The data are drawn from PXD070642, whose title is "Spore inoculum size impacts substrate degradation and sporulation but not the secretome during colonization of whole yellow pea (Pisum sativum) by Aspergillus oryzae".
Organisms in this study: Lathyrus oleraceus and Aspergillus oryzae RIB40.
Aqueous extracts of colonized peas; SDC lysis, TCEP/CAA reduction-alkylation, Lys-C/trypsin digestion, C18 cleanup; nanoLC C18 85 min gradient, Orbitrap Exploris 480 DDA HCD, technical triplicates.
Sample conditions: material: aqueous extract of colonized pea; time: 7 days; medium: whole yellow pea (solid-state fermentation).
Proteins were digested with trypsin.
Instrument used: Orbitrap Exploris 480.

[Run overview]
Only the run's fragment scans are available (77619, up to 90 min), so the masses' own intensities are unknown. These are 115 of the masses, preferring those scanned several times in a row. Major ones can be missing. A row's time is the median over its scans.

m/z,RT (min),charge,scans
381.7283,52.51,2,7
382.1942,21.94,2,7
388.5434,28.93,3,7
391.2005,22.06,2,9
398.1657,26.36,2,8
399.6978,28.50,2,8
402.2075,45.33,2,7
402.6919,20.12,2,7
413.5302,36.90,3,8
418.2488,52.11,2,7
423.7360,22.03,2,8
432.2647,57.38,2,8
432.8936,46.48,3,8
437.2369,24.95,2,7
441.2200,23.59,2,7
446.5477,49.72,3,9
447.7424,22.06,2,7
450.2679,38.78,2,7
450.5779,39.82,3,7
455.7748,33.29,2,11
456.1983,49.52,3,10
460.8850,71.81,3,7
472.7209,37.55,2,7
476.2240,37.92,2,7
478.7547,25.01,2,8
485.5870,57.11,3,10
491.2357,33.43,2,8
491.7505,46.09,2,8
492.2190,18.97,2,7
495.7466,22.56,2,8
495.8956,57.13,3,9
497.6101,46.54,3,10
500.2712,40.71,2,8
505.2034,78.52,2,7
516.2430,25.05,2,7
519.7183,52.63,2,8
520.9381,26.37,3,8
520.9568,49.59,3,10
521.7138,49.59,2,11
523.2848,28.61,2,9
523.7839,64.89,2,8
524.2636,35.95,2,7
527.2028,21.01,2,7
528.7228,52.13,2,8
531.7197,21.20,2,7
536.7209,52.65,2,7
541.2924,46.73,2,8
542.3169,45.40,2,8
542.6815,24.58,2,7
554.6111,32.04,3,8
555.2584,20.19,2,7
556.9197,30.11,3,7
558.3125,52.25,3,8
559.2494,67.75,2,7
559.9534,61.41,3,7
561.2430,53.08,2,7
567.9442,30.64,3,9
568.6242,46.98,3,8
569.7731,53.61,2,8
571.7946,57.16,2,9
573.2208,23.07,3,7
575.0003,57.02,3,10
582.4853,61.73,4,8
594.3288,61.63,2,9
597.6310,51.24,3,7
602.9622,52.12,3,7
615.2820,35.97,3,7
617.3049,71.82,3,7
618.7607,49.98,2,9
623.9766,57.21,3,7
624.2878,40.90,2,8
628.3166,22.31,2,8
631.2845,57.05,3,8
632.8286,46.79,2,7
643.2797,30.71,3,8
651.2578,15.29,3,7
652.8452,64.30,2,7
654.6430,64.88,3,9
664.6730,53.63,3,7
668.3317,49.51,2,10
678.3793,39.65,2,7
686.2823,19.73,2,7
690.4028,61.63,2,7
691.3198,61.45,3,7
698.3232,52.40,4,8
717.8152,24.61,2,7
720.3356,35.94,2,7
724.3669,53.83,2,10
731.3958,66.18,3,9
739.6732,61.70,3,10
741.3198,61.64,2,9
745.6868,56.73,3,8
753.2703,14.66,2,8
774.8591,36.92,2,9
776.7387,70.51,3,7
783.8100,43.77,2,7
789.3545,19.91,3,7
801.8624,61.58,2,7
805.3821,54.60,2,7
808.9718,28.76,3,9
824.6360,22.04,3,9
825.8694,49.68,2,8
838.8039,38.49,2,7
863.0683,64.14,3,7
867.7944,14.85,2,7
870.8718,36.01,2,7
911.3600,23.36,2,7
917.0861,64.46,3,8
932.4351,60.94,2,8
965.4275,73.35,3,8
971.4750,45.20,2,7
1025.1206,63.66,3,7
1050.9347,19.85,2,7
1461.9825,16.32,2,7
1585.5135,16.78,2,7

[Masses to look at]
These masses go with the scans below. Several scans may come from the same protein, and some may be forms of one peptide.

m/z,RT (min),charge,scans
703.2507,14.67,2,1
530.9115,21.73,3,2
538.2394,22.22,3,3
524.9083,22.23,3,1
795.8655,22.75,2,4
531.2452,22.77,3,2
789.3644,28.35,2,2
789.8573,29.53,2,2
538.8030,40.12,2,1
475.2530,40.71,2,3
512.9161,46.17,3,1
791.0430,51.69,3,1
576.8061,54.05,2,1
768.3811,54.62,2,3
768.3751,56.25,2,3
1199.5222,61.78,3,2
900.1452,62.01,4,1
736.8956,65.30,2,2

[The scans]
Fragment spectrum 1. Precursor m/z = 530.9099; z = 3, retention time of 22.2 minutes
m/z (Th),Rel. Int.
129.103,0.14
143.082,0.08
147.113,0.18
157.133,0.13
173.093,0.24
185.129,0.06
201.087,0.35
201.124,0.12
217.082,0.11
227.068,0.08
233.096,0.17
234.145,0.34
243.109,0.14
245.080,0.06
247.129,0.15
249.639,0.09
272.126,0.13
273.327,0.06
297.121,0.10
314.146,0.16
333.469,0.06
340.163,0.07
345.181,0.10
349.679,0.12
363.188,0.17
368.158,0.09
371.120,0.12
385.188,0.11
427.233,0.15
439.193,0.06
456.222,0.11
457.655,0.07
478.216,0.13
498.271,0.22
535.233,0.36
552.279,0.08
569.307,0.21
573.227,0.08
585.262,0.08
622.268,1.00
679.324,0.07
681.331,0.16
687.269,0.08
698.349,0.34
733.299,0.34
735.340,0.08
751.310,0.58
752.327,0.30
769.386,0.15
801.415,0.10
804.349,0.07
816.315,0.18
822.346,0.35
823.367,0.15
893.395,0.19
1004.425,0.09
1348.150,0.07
Interpreted peaks:
ion	m/z
y1 +K	147.113
y2 +S	234.145
y3 +E	363.188
y4 +D	478.216
y5 +G	535.233
y6 +S	622.268
y7 +E	751.310
y8 +A	822.346
y9 +A	893.395
b2 +LA	185.129
b4 +NQ	427.233
b5 +A	498.271
b6 +A	569.307
b7 +E	698.349
b8 +A	769.386
y1-H2O	129.103
y3-H2O	345.181
y3-H2O^2+	173.093
y7-H2O	733.299
y8-H2O	804.349
y10-H2O	1004.425
b6-NH3	552.279
b7-NH3	681.331
a2	157.133
int(AA)	143.082
int(AE)	201.087
int(ES)	217.082
int(DE-H2O)	227.068
int(NQ)	243.109
int(DE)	245.080
int(AAE)	272.126
int(ANQ)	314.146
Best match: LANQAAEAAESGDESK
Estimated probability: 99%
From: Neutral protease 2 (AO090010000493, P46076)

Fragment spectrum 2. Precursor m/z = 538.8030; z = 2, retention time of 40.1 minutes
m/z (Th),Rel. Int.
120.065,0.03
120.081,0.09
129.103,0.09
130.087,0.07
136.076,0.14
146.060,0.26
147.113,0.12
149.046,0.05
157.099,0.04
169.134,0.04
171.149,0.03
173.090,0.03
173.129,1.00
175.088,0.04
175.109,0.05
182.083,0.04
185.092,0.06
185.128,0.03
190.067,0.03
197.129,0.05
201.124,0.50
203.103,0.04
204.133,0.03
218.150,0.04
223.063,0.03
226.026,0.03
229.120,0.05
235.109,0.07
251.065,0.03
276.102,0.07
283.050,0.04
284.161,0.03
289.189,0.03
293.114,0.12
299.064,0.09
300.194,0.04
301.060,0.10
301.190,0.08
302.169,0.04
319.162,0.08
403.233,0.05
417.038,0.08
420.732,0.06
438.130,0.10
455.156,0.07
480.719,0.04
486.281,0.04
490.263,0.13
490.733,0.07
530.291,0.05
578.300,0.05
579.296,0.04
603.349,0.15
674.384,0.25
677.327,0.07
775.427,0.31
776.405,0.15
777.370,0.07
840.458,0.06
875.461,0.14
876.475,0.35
Interpreted peaks:
ion	m/z
y1 +K	147.113
y2 +A	218.150
y3 +A	289.189
y4 +N	403.233
y5 +S	490.263
y6 +L	603.349
y8 +TA	775.427
y9 +T	876.475
b2 +SL	201.124
b3 +T	302.169
b7	674.384
y1-H2O	129.103
y1-NH3	130.087
y10-H2O^2+	486.281
b3-H2O	284.161
a2	173.129
p-NH3^2+	530.291
int(TT-CO)	175.109
int(TT-H2O)	185.092
int(AL)	185.128
int(TT)	203.103
Best match: SLTTALSNAAK
Estimated probability: 99%
From: Neutral protease 2 (AO090010000493, P46076)

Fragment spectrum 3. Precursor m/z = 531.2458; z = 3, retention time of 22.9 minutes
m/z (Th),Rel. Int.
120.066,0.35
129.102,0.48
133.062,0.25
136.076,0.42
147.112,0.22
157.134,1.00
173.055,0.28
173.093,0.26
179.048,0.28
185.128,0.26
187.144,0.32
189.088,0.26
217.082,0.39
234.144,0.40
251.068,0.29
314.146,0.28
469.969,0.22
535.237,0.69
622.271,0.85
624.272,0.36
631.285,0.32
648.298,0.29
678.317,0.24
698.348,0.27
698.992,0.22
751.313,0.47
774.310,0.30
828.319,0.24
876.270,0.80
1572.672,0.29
Interpreted peaks:
ion	m/z
y1 +K	147.112
y2 +S	234.144
y5 +GDE	535.237
y6 +S	622.271
y7 +E	751.313
b2 +LA	185.128
b7	698.348
y1-H2O	129.102
y3-H2O^2+	173.093
a2	157.134
int(ANQ)	314.146
Best match: LANQAAEAAESGDESK via the M+1 peak
Estimated probability: 90%
From: Neutral protease 2 (AO090010000493, P46076)

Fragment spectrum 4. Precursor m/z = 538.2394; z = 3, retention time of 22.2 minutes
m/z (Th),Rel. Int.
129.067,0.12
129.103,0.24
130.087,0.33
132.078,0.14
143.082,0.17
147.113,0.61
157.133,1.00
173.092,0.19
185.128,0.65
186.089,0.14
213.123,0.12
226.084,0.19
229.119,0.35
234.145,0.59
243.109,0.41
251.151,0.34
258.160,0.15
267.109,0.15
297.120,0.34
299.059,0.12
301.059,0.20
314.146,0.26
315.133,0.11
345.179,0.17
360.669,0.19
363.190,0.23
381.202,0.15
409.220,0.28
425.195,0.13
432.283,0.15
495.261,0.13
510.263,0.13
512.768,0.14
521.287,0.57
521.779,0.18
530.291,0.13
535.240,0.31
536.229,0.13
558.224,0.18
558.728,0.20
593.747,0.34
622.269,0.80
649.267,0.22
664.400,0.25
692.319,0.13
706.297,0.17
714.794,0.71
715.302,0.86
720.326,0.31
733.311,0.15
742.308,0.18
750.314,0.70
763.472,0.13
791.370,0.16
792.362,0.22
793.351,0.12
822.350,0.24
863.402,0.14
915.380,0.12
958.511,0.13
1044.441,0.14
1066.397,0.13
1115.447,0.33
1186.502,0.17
Against scan 1, this peptide measures about 21.99 Da heavier. The peaks in common include that scan's b2, y1, y2, y3, y5, y6 and y8. Shifted by that mass: that scan's b7 to 720.326, b8 to 791.370.
Interpreted peaks:
ion	m/z
y1 +K	147.113
y2 +S	234.145
y3 +E	363.190
y5 +GD	535.240
y6 +S	622.269
y8 +AE	822.350
y11 +AE[Cation:Na]A	1115.447
y11^2+	558.224
y12 +A	1186.502
y12^2+	593.747
y14^2+ +NQ	714.794
y15^2+ +A	750.314
b2 +LA	185.128
b7	720.326
b8 +A	791.370
y1-H2O	129.103
y1-NH3	130.087
y3-H2O	345.179
y3-H2O^2+	173.092
y7-H2O	733.311
y13-NH3^2+	649.267
y14-NH3^2+	706.297
b4-H2O	409.220
a2	157.133
int(AA)	143.082
int(AN)	186.089
int(NQ)	243.109
int(ANQ)	314.146
y11^2+ M+1	558.728
y14^2+ M+1	715.302
Best match: LANQAAEAAESGDESK, carrying a sodium ion in place of a proton (+21.982 Da) at an undetermined site
Estimated probability: 90%
From: Neutral protease 2 (AO090010000493, P46076)

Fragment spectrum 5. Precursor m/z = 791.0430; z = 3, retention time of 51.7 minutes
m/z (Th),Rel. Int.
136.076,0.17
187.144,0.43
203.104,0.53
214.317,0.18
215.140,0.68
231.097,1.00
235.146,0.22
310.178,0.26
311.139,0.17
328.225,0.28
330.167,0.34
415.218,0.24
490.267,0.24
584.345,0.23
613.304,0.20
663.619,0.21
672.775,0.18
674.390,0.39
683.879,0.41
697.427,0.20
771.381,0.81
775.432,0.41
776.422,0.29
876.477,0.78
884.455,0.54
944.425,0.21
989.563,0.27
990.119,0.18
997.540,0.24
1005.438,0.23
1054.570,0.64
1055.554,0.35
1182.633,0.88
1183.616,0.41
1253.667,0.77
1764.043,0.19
Interpreted peaks:
ion	m/z
y5	490.267
y7 +AL	674.390
y8 +T	775.432
y9 +T	876.477
y10 +L	989.563
b2 +TE	231.097
b3 +V	330.167
a2	203.104
Best match: TEVTDC[Carbamidomethyl]KGDAESSLTTALSNAAK via the M+2 peak
Estimated probability: 90%
From: Neutral protease 2 (AO090010000493, P46076)

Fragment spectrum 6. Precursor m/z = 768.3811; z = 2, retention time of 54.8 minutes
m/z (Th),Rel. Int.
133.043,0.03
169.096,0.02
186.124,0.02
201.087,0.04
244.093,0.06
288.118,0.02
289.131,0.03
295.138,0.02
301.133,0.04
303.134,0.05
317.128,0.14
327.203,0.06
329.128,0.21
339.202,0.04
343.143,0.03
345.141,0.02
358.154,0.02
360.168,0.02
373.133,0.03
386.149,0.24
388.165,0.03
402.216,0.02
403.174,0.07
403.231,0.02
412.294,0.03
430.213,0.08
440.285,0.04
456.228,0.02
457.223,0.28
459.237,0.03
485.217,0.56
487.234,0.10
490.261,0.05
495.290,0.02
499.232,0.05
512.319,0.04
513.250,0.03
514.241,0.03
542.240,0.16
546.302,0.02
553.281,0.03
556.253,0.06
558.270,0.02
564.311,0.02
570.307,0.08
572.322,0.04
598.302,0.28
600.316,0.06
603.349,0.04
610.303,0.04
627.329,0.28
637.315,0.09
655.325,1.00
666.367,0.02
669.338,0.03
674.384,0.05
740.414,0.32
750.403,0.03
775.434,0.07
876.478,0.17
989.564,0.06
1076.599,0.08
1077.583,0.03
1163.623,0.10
Against scan 2, this peptide measures about 459.16 Da heavier. The peaks in common include scan 2's y4, y5, y6, y8 and y9.
Interpreted peaks:
ion	m/z
y4	403.231
y5 +S	490.261
y6 +L	603.349
y7 +A	674.384
y8 +T	775.434
y9 +T	876.478
y10 +L	989.564
y10^2+	495.290
y11 +S	1076.599
y12 +S	1163.623
b3 +GDA	244.093
b4 +E	373.133
a4	345.141
Best match: GDAESSLTTALSNAAK
Estimated probability: 90%
From: Neutral protease 2 (AO090010000493, P46076)

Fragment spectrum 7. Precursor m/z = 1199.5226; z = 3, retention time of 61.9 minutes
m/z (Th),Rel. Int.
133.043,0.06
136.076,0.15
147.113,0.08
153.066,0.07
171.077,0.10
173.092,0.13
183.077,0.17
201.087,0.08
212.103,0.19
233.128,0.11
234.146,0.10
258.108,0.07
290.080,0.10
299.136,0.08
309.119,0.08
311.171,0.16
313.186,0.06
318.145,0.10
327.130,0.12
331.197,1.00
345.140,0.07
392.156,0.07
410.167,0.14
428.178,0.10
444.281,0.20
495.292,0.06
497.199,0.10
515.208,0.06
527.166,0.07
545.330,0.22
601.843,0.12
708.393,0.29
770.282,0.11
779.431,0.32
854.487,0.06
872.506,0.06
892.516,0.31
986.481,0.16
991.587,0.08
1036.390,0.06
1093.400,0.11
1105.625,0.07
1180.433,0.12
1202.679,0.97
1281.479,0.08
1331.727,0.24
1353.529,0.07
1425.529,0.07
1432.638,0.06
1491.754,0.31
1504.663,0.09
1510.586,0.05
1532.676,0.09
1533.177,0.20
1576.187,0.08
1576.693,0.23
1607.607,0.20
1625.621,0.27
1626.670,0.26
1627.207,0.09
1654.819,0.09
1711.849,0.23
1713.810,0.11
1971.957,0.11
Interpreted peaks:
ion	m/z
y1 +K	147.113
y2 +S	234.146
y3 +P	331.197
y4 +L	444.281
y5 +T	545.330
y6 +Y	708.393
y7 +A	779.431
y8 +L	892.516
y9 +V	991.587
y10 +N	1105.625
y11 +P	1202.679
y11^2+	601.843
y12 +E	1331.727
y13 +C[Carbamidomethyl]	1491.754
y14 +Y	1654.819
y15 +G	1711.849
y17 +PY	1971.957
y17^2+	986.481
y27^2+	1532.676
y28^2+ +S	1576.187
b2 +EA	201.087
b3 +G	258.108
b4 +S	345.140
b15	1510.586
b16 +D	1625.621
y3-H2O	313.186
b2-H2O	183.077
b4-H2O	327.130
b5-H2O	428.178
b6-H2O	515.208
b16-H2O	1607.607
a2	173.092
int(PN)	212.103
int(C[Carbamidomethyl]E)	290.080
int(PNV)	311.171
int(PYG)	318.145
int(PNVLA)	495.292
int(HC[Carbamidomethyl]ND)	527.166
int(PYGYC[Carbamidomethyl]E)	770.282
imm. C(cam)	133.043
imm. Y	136.076
y27^2+ M+1	1533.177
y28^2+ M+1	1576.693
Best match: EAGSTSGGSTTYHC[Carbamidomethyl]NDPYGYC[Carbamidomethyl]EPNVLAYTLPSK
Estimated probability: 99%
From: Neutral protease 2 (AO090010000493, P46076)

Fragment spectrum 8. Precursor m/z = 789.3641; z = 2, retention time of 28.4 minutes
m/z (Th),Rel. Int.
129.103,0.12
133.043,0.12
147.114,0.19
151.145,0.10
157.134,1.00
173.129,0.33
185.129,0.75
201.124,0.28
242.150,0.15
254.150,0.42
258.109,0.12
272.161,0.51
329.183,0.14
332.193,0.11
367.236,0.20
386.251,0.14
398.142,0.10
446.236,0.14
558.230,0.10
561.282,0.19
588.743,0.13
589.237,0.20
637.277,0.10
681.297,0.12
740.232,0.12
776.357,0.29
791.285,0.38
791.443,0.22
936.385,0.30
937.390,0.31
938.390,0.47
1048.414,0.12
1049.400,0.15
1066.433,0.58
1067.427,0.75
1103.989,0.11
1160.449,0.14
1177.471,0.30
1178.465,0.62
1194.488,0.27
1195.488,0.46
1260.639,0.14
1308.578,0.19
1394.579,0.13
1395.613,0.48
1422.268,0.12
Interpreted peaks:
ion	m/z
y1 +K	147.114
y3 +GQ	332.193
y4 +N	446.236
y7 +SEN	776.357
y8 +C[Carbamidomethyl]	936.385
b2 +AI	185.129
b3 +S	272.161
y1-H2O	129.103
b3-H2O	254.150
b4-H2O	367.236
a2	157.134
int(SLQ)	329.183
imm. C(cam)	133.043
y8 M+1	937.390
Best match: AISLQEC[Carbamidomethyl]SENNGQK
Estimated probability: 99%
From: Probable alpha-galactosidase A (aglA, Q2UT06)

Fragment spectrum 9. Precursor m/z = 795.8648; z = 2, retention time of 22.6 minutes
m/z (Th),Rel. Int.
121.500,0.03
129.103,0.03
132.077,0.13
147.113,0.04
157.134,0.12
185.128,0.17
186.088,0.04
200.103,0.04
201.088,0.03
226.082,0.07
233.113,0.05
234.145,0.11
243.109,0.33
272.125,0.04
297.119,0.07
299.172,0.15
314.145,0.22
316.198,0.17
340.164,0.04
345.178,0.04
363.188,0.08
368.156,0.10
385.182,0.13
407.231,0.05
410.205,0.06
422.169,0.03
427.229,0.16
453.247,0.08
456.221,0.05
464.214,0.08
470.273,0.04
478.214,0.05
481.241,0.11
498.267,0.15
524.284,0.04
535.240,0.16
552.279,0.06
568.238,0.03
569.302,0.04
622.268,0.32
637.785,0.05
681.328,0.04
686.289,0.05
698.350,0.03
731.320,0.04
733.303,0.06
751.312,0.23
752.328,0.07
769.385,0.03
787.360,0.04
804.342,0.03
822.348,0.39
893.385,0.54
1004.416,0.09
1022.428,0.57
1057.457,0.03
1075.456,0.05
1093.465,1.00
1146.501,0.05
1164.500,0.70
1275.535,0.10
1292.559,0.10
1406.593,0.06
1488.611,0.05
Same neutral mass as scan 1, at another charge and at about the same time. The peaks in common include scan 1's y2, y3, y4, y5, y6, y7, y8 and y9.
Interpreted peaks:
ion	m/z
y1 +K	147.113
y2 +S	234.145
y3 +E	363.188
y4 +D	478.214
y5 +G	535.240
y6 +S	622.268
y7 +E	751.312
y8 +A	822.348
y9 +A	893.385
y10 +E	1022.428
y11 +A	1093.465
y12 +A	1164.500
y13 +Q	1292.559
y14 +N	1406.593
b2 +LA	185.128
b3 +N	299.172
b4 +Q	427.229
b5 +A	498.267
b6 +A	569.302
b7 +E	698.350
b8 +A	769.385
y1-H2O	129.103
y3-H2O	345.178
y7-H2O	733.303
y8-H2O	804.342
y10-H2O	1004.416
y11-H2O	1075.456
y12-H2O	1146.501
y13-NH3	1275.535
y13-H2O^2+	637.785
b4-NH3	410.205
b5-NH3	481.241
b6-NH3	552.279
a2	157.134
a5	470.273
p-NH3^2+	787.360
int(AN)	186.088
int(QA)	200.103
int(AE)	201.088
int(NQ)	243.109
int(AAE)	272.125
int(ANQ)	314.145
int(ANQA)	385.182
Best match: LANQAAEAAESGDESK
Estimated probability: 99%
From: Neutral protease 2 (AO090010000493, P46076)

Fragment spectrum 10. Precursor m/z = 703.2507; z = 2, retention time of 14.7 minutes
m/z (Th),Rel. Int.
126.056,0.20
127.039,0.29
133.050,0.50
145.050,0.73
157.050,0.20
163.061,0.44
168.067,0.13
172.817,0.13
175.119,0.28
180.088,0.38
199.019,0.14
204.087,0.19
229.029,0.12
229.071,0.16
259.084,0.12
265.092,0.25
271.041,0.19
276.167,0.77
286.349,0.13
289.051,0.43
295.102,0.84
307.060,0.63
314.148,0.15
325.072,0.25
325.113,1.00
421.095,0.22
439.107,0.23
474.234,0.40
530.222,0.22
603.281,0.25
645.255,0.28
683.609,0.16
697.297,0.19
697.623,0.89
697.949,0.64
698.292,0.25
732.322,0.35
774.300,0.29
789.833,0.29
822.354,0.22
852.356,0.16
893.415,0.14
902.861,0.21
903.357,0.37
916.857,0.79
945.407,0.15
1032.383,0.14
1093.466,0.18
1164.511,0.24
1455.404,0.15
Interpreted peaks: no assignments
Best match: no reliable match

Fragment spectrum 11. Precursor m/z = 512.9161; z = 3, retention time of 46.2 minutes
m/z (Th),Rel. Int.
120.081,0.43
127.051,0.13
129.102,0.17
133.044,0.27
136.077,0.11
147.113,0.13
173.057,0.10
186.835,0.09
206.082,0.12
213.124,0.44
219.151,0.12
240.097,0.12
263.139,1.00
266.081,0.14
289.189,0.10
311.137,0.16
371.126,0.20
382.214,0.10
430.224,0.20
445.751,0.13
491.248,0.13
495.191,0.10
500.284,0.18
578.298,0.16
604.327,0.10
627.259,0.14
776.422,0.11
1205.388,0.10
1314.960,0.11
Relative to scan 6, the neutral mass is about 0.98 Da heavier. Moved by the same mass: scan 6's y5 to 491.248, y6 to 604.327, y8 to 776.422.
Interpreted peaks:
ion	m/z
y1 +K	147.113
y3 +AA	289.189
y5 +SN[Deamidated]	491.248
y6 +L	604.327
y8 +TA	776.422
b2 +GD	173.057
y1-H2O	129.102
y9-H2O^2+	430.224
Best match: GDAESSLTTALSN[Deamidated]AAK
Estimated probability: 90%
From: Neutral protease 2 (AO090010000493, P46076)

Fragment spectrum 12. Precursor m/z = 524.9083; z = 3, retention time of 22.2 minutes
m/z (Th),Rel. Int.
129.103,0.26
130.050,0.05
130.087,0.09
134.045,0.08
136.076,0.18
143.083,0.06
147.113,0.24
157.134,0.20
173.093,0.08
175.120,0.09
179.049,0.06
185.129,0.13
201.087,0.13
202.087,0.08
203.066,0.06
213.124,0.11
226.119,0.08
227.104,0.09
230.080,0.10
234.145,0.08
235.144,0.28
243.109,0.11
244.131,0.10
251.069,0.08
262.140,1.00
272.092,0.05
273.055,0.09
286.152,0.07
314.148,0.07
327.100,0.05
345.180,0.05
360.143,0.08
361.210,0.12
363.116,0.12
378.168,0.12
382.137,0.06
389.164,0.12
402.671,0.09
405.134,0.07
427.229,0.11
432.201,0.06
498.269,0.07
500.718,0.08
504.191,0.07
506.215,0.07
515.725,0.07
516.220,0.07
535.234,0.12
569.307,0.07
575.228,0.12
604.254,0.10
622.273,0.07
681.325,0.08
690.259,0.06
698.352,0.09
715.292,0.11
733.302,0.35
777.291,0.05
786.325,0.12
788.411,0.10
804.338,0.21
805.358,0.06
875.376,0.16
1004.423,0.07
Interpreted peaks:
ion	m/z
y1 +K	147.113
y2 +S	234.145
y5 +GDE	535.234
y6 +S[Dehydrated]	604.254
y7 +E	733.302
y8 +A	804.338
y8^2+	402.671
y9 +A	875.376
y10 +E	1004.423
b2 +LA	185.129
b4 +NQ	427.229
b5 +A	498.269
b6 +A	569.307
b7 +E	698.352
y1-H2O	129.103
y1-NH3	130.087
y3-H2O	345.180
y3-H2O^2+	173.093
y7-H2O	715.292
y8-H2O	786.325
b7-NH3	681.325
a2	157.134
int(ANQ)	314.148
Best match: LANQAAEAAES[Dehydrated]GDESK
Estimated probability: 50%
Competing matches: LANQAAEAAE[Dehydrated]SGDESK, 35%; none of these, 15%
From: Neutral protease 2 (AO090010000493, P46076), if the peptide is right

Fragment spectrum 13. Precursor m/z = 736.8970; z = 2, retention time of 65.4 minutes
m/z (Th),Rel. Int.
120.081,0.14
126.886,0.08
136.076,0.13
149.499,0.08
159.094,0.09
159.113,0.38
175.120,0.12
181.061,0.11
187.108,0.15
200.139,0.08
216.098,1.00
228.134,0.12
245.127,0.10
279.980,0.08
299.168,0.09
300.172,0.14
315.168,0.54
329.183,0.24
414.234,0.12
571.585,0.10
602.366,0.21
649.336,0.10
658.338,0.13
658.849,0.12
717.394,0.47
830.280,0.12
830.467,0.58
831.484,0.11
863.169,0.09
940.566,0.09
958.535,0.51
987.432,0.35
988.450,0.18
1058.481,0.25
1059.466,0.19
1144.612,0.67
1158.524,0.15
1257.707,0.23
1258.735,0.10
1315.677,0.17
Interpreted peaks:
ion	m/z
y1 +R	175.120
y6	602.366
y7 +D	717.394
y8 +I	830.467
y9 +Q	958.535
y10 +W	1144.612
y11 +I	1257.707
b2 +SQ	216.098
b3 +I	329.183
int(IW)	300.172
int(ASGV)	315.168
imm. W	159.094
Best match: SQIWQIDASGVIR
Estimated probability: 99%
From: Probable alpha-galactosidase A (aglA, Q2UT06)

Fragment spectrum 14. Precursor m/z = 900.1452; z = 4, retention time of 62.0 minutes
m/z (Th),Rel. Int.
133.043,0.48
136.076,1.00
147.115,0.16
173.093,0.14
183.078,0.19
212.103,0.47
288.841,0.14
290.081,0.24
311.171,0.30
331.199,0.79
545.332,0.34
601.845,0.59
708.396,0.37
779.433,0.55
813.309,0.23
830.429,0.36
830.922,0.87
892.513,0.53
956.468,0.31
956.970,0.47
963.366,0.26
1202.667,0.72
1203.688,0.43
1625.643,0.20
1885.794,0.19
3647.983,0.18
Interpreted peaks:
ion	m/z
y1 +K	147.115
y3 +PS	331.199
y5 +TL	545.332
y6 +Y	708.396
y7 +A	779.433
y8 +L	892.513
y11 +PNV	1202.667
y11^2+	601.845
b16	1625.643
b16^2+	813.309
b2-H2O	183.078
b19-NH3^2+	963.366
a2	173.093
int(PN)	212.103
int(C[Carbamidomethyl]E)	290.081
int(PNV)	311.171
imm. C(cam)	133.043
imm. Y	136.076
Best match: EAGSTSGGSTTYHC[Carbamidomethyl]NDPYGYC[Carbamidomethyl]EPNVLAYTLPSK via the M+1 peak
Estimated probability: 90%
From: Neutral protease 2 (AO090010000493, P46076)

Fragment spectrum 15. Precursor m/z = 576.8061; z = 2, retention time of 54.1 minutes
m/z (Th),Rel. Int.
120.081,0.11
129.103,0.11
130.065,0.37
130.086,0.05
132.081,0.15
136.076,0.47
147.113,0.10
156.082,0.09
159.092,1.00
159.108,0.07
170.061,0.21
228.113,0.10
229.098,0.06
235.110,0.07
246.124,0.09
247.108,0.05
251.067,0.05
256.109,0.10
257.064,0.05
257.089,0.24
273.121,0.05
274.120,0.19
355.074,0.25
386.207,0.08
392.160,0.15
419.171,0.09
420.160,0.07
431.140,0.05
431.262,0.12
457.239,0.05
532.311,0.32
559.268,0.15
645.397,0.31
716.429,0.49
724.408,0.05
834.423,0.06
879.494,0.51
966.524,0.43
Interpreted peaks:
ion	m/z
y1 +K	147.113
y4 +GNL	431.262
y5 +T	532.311
y6 +I	645.397
y7 +A	716.429
y8 +Y	879.494
y9 +S	966.524
b2 +WS	274.120
y1-H2O	129.103
y1-NH3	130.086
b2-H2O	256.109
b3-H2O	419.171
a2	246.124
int(YA)	235.110
int(TGN)	273.121
int(ITGN)	386.207
imm. Y	136.076
imm. W	159.092
Best match: WSYAITGNLK
Estimated probability: 99%
From: Probable alpha-galactosidase A (aglA, Q2UT06)

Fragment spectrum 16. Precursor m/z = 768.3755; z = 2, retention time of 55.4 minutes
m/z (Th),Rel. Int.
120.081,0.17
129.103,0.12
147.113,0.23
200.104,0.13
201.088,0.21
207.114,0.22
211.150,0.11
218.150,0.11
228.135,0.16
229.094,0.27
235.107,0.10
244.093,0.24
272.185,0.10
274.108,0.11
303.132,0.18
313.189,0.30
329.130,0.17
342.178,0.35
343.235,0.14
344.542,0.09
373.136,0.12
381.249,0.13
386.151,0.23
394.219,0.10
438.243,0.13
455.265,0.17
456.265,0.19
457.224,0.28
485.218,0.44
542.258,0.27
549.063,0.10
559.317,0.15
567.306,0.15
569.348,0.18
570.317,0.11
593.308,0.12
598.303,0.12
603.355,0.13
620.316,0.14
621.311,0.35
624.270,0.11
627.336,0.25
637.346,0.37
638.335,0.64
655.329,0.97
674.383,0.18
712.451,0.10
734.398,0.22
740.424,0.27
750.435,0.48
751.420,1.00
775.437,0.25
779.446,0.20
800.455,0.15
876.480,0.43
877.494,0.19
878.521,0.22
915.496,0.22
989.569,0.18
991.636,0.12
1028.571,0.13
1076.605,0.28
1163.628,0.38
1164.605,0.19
Same precursor as scan 6. Recurring here: scan 6's b3, b4, y7, y8, y9, y10, y11 and y12.
Interpreted peaks:
ion	m/z
y1 +K	147.113
y2 +A	218.150
y7	674.383
y8 +T	775.437
y9 +T	876.480
y10 +L	989.569
y11 +S	1076.605
y12 +S	1163.628
b3 +GDA	244.093
b4 +E	373.136
y1-H2O	129.103
Best match: GDAESSLTTALSNAAK
Estimated probability: 90%
From: Neutral protease 2 (AO090010000493, P46076)

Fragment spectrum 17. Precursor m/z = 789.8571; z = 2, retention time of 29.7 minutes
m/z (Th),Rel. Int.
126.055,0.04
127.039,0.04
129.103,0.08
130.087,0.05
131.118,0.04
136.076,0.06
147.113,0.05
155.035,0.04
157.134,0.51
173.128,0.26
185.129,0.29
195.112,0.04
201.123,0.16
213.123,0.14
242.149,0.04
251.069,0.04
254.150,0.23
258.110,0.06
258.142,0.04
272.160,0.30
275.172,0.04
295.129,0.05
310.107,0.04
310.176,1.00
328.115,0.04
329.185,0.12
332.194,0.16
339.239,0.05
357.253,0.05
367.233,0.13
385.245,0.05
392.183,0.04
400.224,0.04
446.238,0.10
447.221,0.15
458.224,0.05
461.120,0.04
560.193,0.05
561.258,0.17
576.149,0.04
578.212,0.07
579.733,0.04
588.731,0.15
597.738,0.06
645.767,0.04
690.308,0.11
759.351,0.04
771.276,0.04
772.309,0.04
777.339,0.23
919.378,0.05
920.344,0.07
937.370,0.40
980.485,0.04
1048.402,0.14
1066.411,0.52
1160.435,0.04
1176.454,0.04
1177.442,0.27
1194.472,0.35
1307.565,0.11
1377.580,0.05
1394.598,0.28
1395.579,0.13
Relative to scan 8, the neutral mass is about 0.99 Da heavier. Shared peaks include scan 8's b2, b3, y1 and y3. Shifted by that mass: scan 8's y4 to 447.221, y7 to 777.339, y8 to 937.370.
Interpreted peaks:
ion	m/z
y1 +K	147.113
y2 +Q	275.172
y3 +G	332.194
y4 +N[Deamidated]	447.221
y5 +N	561.258
y6 +E	690.308
y7 +S	777.339
y8 +C[Carbamidomethyl]	937.370
y9 +E	1066.411
y10 +Q	1194.472
y10^2+	597.738
y11 +L	1307.565
y12 +S	1394.598
b2 +AI	185.129
b3 +S	272.160
b4 +L	385.245
y1-H2O	129.103
y1-NH3	130.087
y2-NH3	258.142
y8-NH3	920.344
y9-H2O	1048.402
y10-H2O	1176.454
y10-NH3	1177.442
y10-H2O^2+	588.731
y11-NH3^2+	645.767
b3-H2O	254.150
b4-H2O	367.233
a2	157.134
a4	357.253
int(IS-CO)	173.128
int(IS)	201.123
int(LQ)	242.149
int(QE)	258.110
int(SLQ)	329.185
int(SLQE)	458.224
Best match: AISLQEC[Carbamidomethyl]SENN[Deamidated]GQK
Estimated probability: 90%
Competing matches: AISLQEC[Carbamidomethyl]SEN[Deamidated]NGQK, 10%
From: Probable alpha-galactosidase A (aglA, Q2UT06)

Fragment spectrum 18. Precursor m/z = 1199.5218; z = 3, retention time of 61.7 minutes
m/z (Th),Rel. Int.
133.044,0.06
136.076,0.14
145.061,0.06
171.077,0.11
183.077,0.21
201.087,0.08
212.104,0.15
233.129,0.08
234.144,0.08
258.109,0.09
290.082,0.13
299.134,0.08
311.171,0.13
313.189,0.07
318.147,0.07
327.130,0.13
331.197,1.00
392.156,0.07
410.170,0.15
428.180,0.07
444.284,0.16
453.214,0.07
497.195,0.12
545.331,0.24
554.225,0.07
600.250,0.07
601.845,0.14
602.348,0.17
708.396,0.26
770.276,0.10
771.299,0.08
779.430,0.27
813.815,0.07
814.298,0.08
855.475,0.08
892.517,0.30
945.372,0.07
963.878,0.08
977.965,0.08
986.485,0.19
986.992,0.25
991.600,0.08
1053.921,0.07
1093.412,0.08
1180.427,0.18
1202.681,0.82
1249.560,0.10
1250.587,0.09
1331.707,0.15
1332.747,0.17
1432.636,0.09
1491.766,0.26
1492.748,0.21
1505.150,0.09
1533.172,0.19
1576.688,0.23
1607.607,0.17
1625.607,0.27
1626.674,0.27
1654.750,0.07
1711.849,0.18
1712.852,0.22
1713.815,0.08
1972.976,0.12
The same precursor as scan 7 and at about the same time. The peaks in common include that scan's y8, y9, y11, y11^2+, y12, y13, y15 and y17^2+.
Interpreted peaks:
ion	m/z
y2 +SK	234.144
y3 +P	331.197
y4 +L	444.284
y5 +T	545.331
y6 +Y	708.396
y7 +A	779.430
y8 +L	892.517
y9 +V	991.600
y11 +PN	1202.681
y11^2+	601.845
y12 +E	1331.707
y13 +C[Carbamidomethyl]	1491.766
y15 +GY	1711.849
y17^2+ +PY	986.485
y21^2+	1249.560
b2 +EA	201.087
b3 +G	258.109
b16	1625.607
y3-H2O	313.189
y17-NH3^2+	977.965
b2-H2O	183.077
b4-H2O	327.130
b5-H2O	428.180
b16-H2O	1607.607
int(GS)	145.061
int(PN)	212.104
int(C[Carbamidomethyl]E)	290.082
int(PNV)	311.171
int(PYG)	318.147
imm. C(cam)	133.044
imm. Y	136.076
y11^2+ M+1	602.348
y17^2+ M+1	986.992
y15 M+1	1712.852
Best match: EAGSTSGGSTTYHC[Carbamidomethyl]NDPYGYC[Carbamidomethyl]EPNVLAYTLPSK
Estimated probability: 99%
From: Neutral protease 2 (AO090010000493, P46076)

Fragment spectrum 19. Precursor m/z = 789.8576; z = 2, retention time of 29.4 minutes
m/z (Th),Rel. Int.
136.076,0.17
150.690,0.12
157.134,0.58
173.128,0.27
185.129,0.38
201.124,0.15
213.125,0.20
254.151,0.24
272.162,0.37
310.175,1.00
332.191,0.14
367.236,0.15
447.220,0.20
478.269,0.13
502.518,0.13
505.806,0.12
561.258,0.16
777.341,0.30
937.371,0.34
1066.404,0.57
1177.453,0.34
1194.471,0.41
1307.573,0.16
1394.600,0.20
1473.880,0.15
The same precursor as scan 17 and at about the same time. The peaks in common include that scan's y4, y5, y7, y8, y9, y10, y11 and y12.
Interpreted peaks:
ion	m/z
y3 +GQK	332.191
y4 +N[Deamidated]	447.220
y5 +N	561.258
y7 +SE	777.341
y8 +C[Carbamidomethyl]	937.371
y9 +E	1066.404
y10 +Q	1194.471
y11 +L	1307.573
y12 +S	1394.600
b2 +AI	185.129
b3 +S	272.162
y10-NH3	1177.453
b3-H2O	254.151
b4-H2O	367.236
a2	157.134
int(IS-CO)	173.128
int(IS)	201.124
Best match: AISLQEC[Carbamidomethyl]SENN[Deamidated]GQK
Estimated probability: 98%
From: Probable alpha-galactosidase A (aglA, Q2UT06)

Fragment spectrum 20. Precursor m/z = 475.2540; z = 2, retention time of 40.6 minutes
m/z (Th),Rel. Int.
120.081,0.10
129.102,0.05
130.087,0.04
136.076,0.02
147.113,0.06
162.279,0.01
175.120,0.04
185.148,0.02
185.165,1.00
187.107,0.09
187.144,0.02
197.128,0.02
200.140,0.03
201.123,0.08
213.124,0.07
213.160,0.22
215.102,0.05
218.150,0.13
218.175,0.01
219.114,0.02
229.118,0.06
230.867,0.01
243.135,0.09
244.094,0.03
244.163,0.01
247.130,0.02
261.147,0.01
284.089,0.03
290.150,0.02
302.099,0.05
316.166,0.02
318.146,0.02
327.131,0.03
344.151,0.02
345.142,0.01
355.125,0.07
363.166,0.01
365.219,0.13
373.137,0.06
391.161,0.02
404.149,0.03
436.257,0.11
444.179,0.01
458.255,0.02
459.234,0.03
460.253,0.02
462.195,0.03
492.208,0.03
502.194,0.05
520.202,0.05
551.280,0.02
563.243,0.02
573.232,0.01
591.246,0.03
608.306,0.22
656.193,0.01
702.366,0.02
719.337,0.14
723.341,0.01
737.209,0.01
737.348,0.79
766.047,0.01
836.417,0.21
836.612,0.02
Interpreted peaks:
ion	m/z
y1 +K	147.113
y4 +EM[Oxidation]K	551.280
y5 +G	608.306
y6 +E	737.348
y7 +V	836.417
b2 +LV	213.160
y1-H2O	129.102
y1-NH3	130.087
y6-H2O	719.337
a2	185.165
int(VE-CO)	201.123
int(VE)	229.118
Best match: LVEGEM[Oxidation]KK
Estimated probability: 85%
Competing matches: none of these, 15%
From: PROP1-like PPR domain-containing protein (KIW84_073580, A0A9D4VP22, Pisum sativum)

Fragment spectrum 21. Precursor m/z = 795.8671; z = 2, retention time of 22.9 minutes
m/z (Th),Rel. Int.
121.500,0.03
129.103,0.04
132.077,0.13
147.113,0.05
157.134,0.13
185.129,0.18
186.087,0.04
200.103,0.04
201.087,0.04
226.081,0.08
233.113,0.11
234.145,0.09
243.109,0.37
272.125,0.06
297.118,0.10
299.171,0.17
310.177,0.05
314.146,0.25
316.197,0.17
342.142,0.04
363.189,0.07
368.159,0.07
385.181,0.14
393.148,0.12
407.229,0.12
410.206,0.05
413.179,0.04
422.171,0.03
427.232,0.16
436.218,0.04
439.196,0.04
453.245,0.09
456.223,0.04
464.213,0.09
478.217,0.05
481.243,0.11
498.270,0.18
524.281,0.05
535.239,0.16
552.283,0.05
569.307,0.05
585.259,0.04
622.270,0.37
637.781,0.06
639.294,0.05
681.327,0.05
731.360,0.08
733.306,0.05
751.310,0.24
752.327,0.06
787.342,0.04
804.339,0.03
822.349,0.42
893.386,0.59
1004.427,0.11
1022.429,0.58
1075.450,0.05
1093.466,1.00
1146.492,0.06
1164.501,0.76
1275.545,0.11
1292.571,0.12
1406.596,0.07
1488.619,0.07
Same precursor as scan 9 and at about the same time. Recurring here: scan 9's y7, y8, y9, y10, y11, y12, y13 and y14.
Interpreted peaks:
ion	m/z
y1 +K	147.113
y2 +S	234.145
y3 +E	363.189
y4 +D	478.217
y5 +G	535.239
y6 +S	622.270
y7 +E	751.310
y8 +A	822.349
y9 +A	893.386
y10 +E	1022.429
y11 +A	1093.466
y12 +A	1164.501
y13 +Q	1292.571
y14 +N	1406.596
b2 +LA	185.129
b3 +N	299.171
b4 +Q	427.232
b5 +A	498.270
b6 +A	569.307
y1-H2O	129.103
y7-H2O	733.306
y8-H2O	804.339
y10-H2O	1004.427
y11-H2O	1075.450
y12-H2O	1146.492
y13-NH3	1275.545
y13-H2O^2+	637.781
b4-NH3	410.206
b5-NH3	481.243
b6-NH3	552.283
b7-NH3	681.327
a2	157.134
p-NH3^2+	787.342
int(AN)	186.087
int(QA)	200.103
int(AE)	201.087
int(NQ)	243.109
int(AAE)	272.125
int(ANQ)	314.146
int(ANQA)	385.181
Best match: LANQAAEAAESGDESK
Estimated probability: 99%
From: Neutral protease 2 (AO090010000493, P46076)

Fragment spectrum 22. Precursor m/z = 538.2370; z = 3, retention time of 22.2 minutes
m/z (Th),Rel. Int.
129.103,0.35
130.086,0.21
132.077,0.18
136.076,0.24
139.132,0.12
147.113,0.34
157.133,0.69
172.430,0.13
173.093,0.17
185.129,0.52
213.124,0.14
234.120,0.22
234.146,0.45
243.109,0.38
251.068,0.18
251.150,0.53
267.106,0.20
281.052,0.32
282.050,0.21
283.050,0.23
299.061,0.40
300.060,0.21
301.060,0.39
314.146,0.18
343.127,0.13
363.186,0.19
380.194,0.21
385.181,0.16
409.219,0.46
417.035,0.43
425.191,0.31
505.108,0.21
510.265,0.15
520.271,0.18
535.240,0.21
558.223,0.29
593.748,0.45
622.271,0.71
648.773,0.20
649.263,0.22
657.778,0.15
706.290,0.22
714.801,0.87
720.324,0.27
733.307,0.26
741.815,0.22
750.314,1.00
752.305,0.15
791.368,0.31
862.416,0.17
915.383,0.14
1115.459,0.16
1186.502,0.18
Same precursor as scan 4 and at about the same time. The peaks in common include that scan's y5, y6, y11, y11^2+, y12, y12^2+, y14^2+ and y15^2+.
Interpreted peaks:
ion	m/z
y1 +K	147.113
y2 +S	234.146
y3 +E	363.186
y5 +GD	535.240
y6 +S	622.271
y11	1115.459
y11^2+	558.223
y12 +A	1186.502
y12^2+	593.748
y13^2+ +Q	657.778
y14^2+ +N	714.801
y15^2+ +A	750.314
b2 +LA	185.129
b7	720.324
b8 +A	791.368
b9 +A	862.416
y1-H2O	129.103
y1-NH3	130.086
y3-H2O^2+	173.093
y7-H2O	733.307
y13-H2O^2+	648.773
y13-NH3^2+	649.263
y14-NH3^2+	706.290
y15-NH3^2+	741.815
b4-H2O	409.219
a2	157.133
int(NQ)	243.109
int(ANQ)	314.146
Best match: LANQAAEAAESGDESK plus a sodium ion in place of a proton (+21.982 Da), site not determined
Estimated probability: 90%
From: Neutral protease 2 (AO090010000493, P46076)

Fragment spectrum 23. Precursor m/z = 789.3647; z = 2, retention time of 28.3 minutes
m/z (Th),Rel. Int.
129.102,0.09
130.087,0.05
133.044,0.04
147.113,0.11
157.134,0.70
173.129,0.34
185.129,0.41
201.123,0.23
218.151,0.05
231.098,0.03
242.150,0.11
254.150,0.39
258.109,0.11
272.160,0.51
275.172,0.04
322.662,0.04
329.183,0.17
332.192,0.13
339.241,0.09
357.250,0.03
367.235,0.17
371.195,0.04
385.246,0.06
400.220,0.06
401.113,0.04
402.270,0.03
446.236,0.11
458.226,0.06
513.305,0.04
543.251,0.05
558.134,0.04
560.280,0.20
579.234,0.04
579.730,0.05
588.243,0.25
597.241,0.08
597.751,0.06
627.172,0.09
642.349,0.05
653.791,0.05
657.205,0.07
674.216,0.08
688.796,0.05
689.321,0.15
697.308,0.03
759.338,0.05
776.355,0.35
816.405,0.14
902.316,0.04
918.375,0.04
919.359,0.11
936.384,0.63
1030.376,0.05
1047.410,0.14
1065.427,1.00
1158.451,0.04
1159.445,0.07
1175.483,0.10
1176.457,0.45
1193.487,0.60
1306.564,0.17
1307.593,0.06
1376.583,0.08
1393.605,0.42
Same precursor as scan 8 and at about the same time. The peaks in common include that scan's b2, b3, y1, y3, y4, y7 and y8.
Interpreted peaks:
ion	m/z
y1 +K	147.113
y2 +Q	275.172
y3 +G	332.192
y4 +N	446.236
y5 +N	560.280
y6 +E	689.321
y7 +S	776.355
y8 +C[Carbamidomethyl]	936.384
y9 +E	1065.427
y10 +Q	1193.487
y10^2+	597.241
y11 +L	1306.564
y11^2+	653.791
y12 +S	1393.605
y12^2+	697.308
b2 +AI	185.129
b3 +S	272.160
b4 +L	385.246
b5 +Q	513.305
b6 +E	642.349
y1-H2O	129.102
y1-NH3	130.087
y5-NH3	543.251
y7-NH3	759.338
y8-H2O	918.375
y8-NH3	919.359
y9-H2O	1047.410
y10-H2O	1175.483
y10-NH3	1176.457
y10-H2O^2+	588.243
y12-NH3	1376.583
y12-NH3^2+	688.796
b3-H2O	254.150
b4-H2O	367.235
a2	157.134
a4	357.250
int(IS-CO)	173.129
int(IS)	201.123
int(LQ)	242.150
int(QE)	258.109
int(SLQ)	329.183
int(LQE)	371.195
int(SLQE)	458.226
imm. C(cam)	133.044
Best match: AISLQEC[Carbamidomethyl]SENNGQK
Estimated probability: 99%
From: Probable alpha-galactosidase A (aglA, Q2UT06)

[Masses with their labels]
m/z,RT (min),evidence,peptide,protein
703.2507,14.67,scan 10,unknown,-
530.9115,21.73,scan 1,LANQAAEAAESGDESK,AO090010000493
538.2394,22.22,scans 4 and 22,"LANQAAEAAESGDESK and a sodium ion in place of a proton (+21.982 Da), position not fixed by the fragments",AO090010000493
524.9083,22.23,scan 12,LANQAAEAAES[Dehydrated]GDESK (only a guess),"AO090010000493, if the peptide is right"
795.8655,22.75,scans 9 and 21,LANQAAEAAESGDESK,AO090010000493
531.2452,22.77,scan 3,LANQAAEAAESGDESK via the M+1 peak,AO090010000493
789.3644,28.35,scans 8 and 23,AISLQEC[Carbamidomethyl]SENNGQK,aglA
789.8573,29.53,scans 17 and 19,AISLQEC[Carbamidomethyl]SENN[Deamidated]GQK,aglA
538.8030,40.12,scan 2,SLTTALSNAAK,AO090010000493
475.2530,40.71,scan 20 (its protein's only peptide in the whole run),LVEGEM[Oxidation]KK,PROP1-like PPR domain-containing protein (A0A9D4VP22) (rests on one peptide)
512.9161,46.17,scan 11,GDAESSLTTALSN[Deamidated]AAK,AO090010000493
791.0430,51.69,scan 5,TEVTDC[Carbamidomethyl]KGDAESSLTTALSNAAK via the M+2 peak,AO090010000493
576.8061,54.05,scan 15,WSYAITGNLK,aglA
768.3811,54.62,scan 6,GDAESSLTTALSNAAK,AO090010000493
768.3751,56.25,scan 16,GDAESSLTTALSNAAK,AO090010000493
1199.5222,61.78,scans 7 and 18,EAGSTSGGSTTYHC[Carbamidomethyl]NDPYGYC[Carbamidomethyl]EPNVLAYTLPSK,AO090010000493
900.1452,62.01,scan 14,EAGSTSGGSTTYHC[Carbamidomethyl]NDPYGYC[Carbamidomethyl]EPNVLAYTLPSK via the M+1 peak,AO090010000493
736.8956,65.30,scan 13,SQIWQIDASGVIR,aglA

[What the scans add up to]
- Scans 1, 2, 3, 4, 5, 6, 7, 9, 11, 14, 16, 18, 21 and 22: 5 peptides of Neutral protease 2 (AO090010000493, P46076). These scans cover residues 176-214 and 240-272 of its 352 residues. Scan 12 may belong here too.
- Scans 8, 13, 15, 17, 19 and 23: 3 peptides of Probable alpha-galactosidase A (aglA, Q2UT06). These scans cover residues 448-460 and 475-498 of its 534 residues.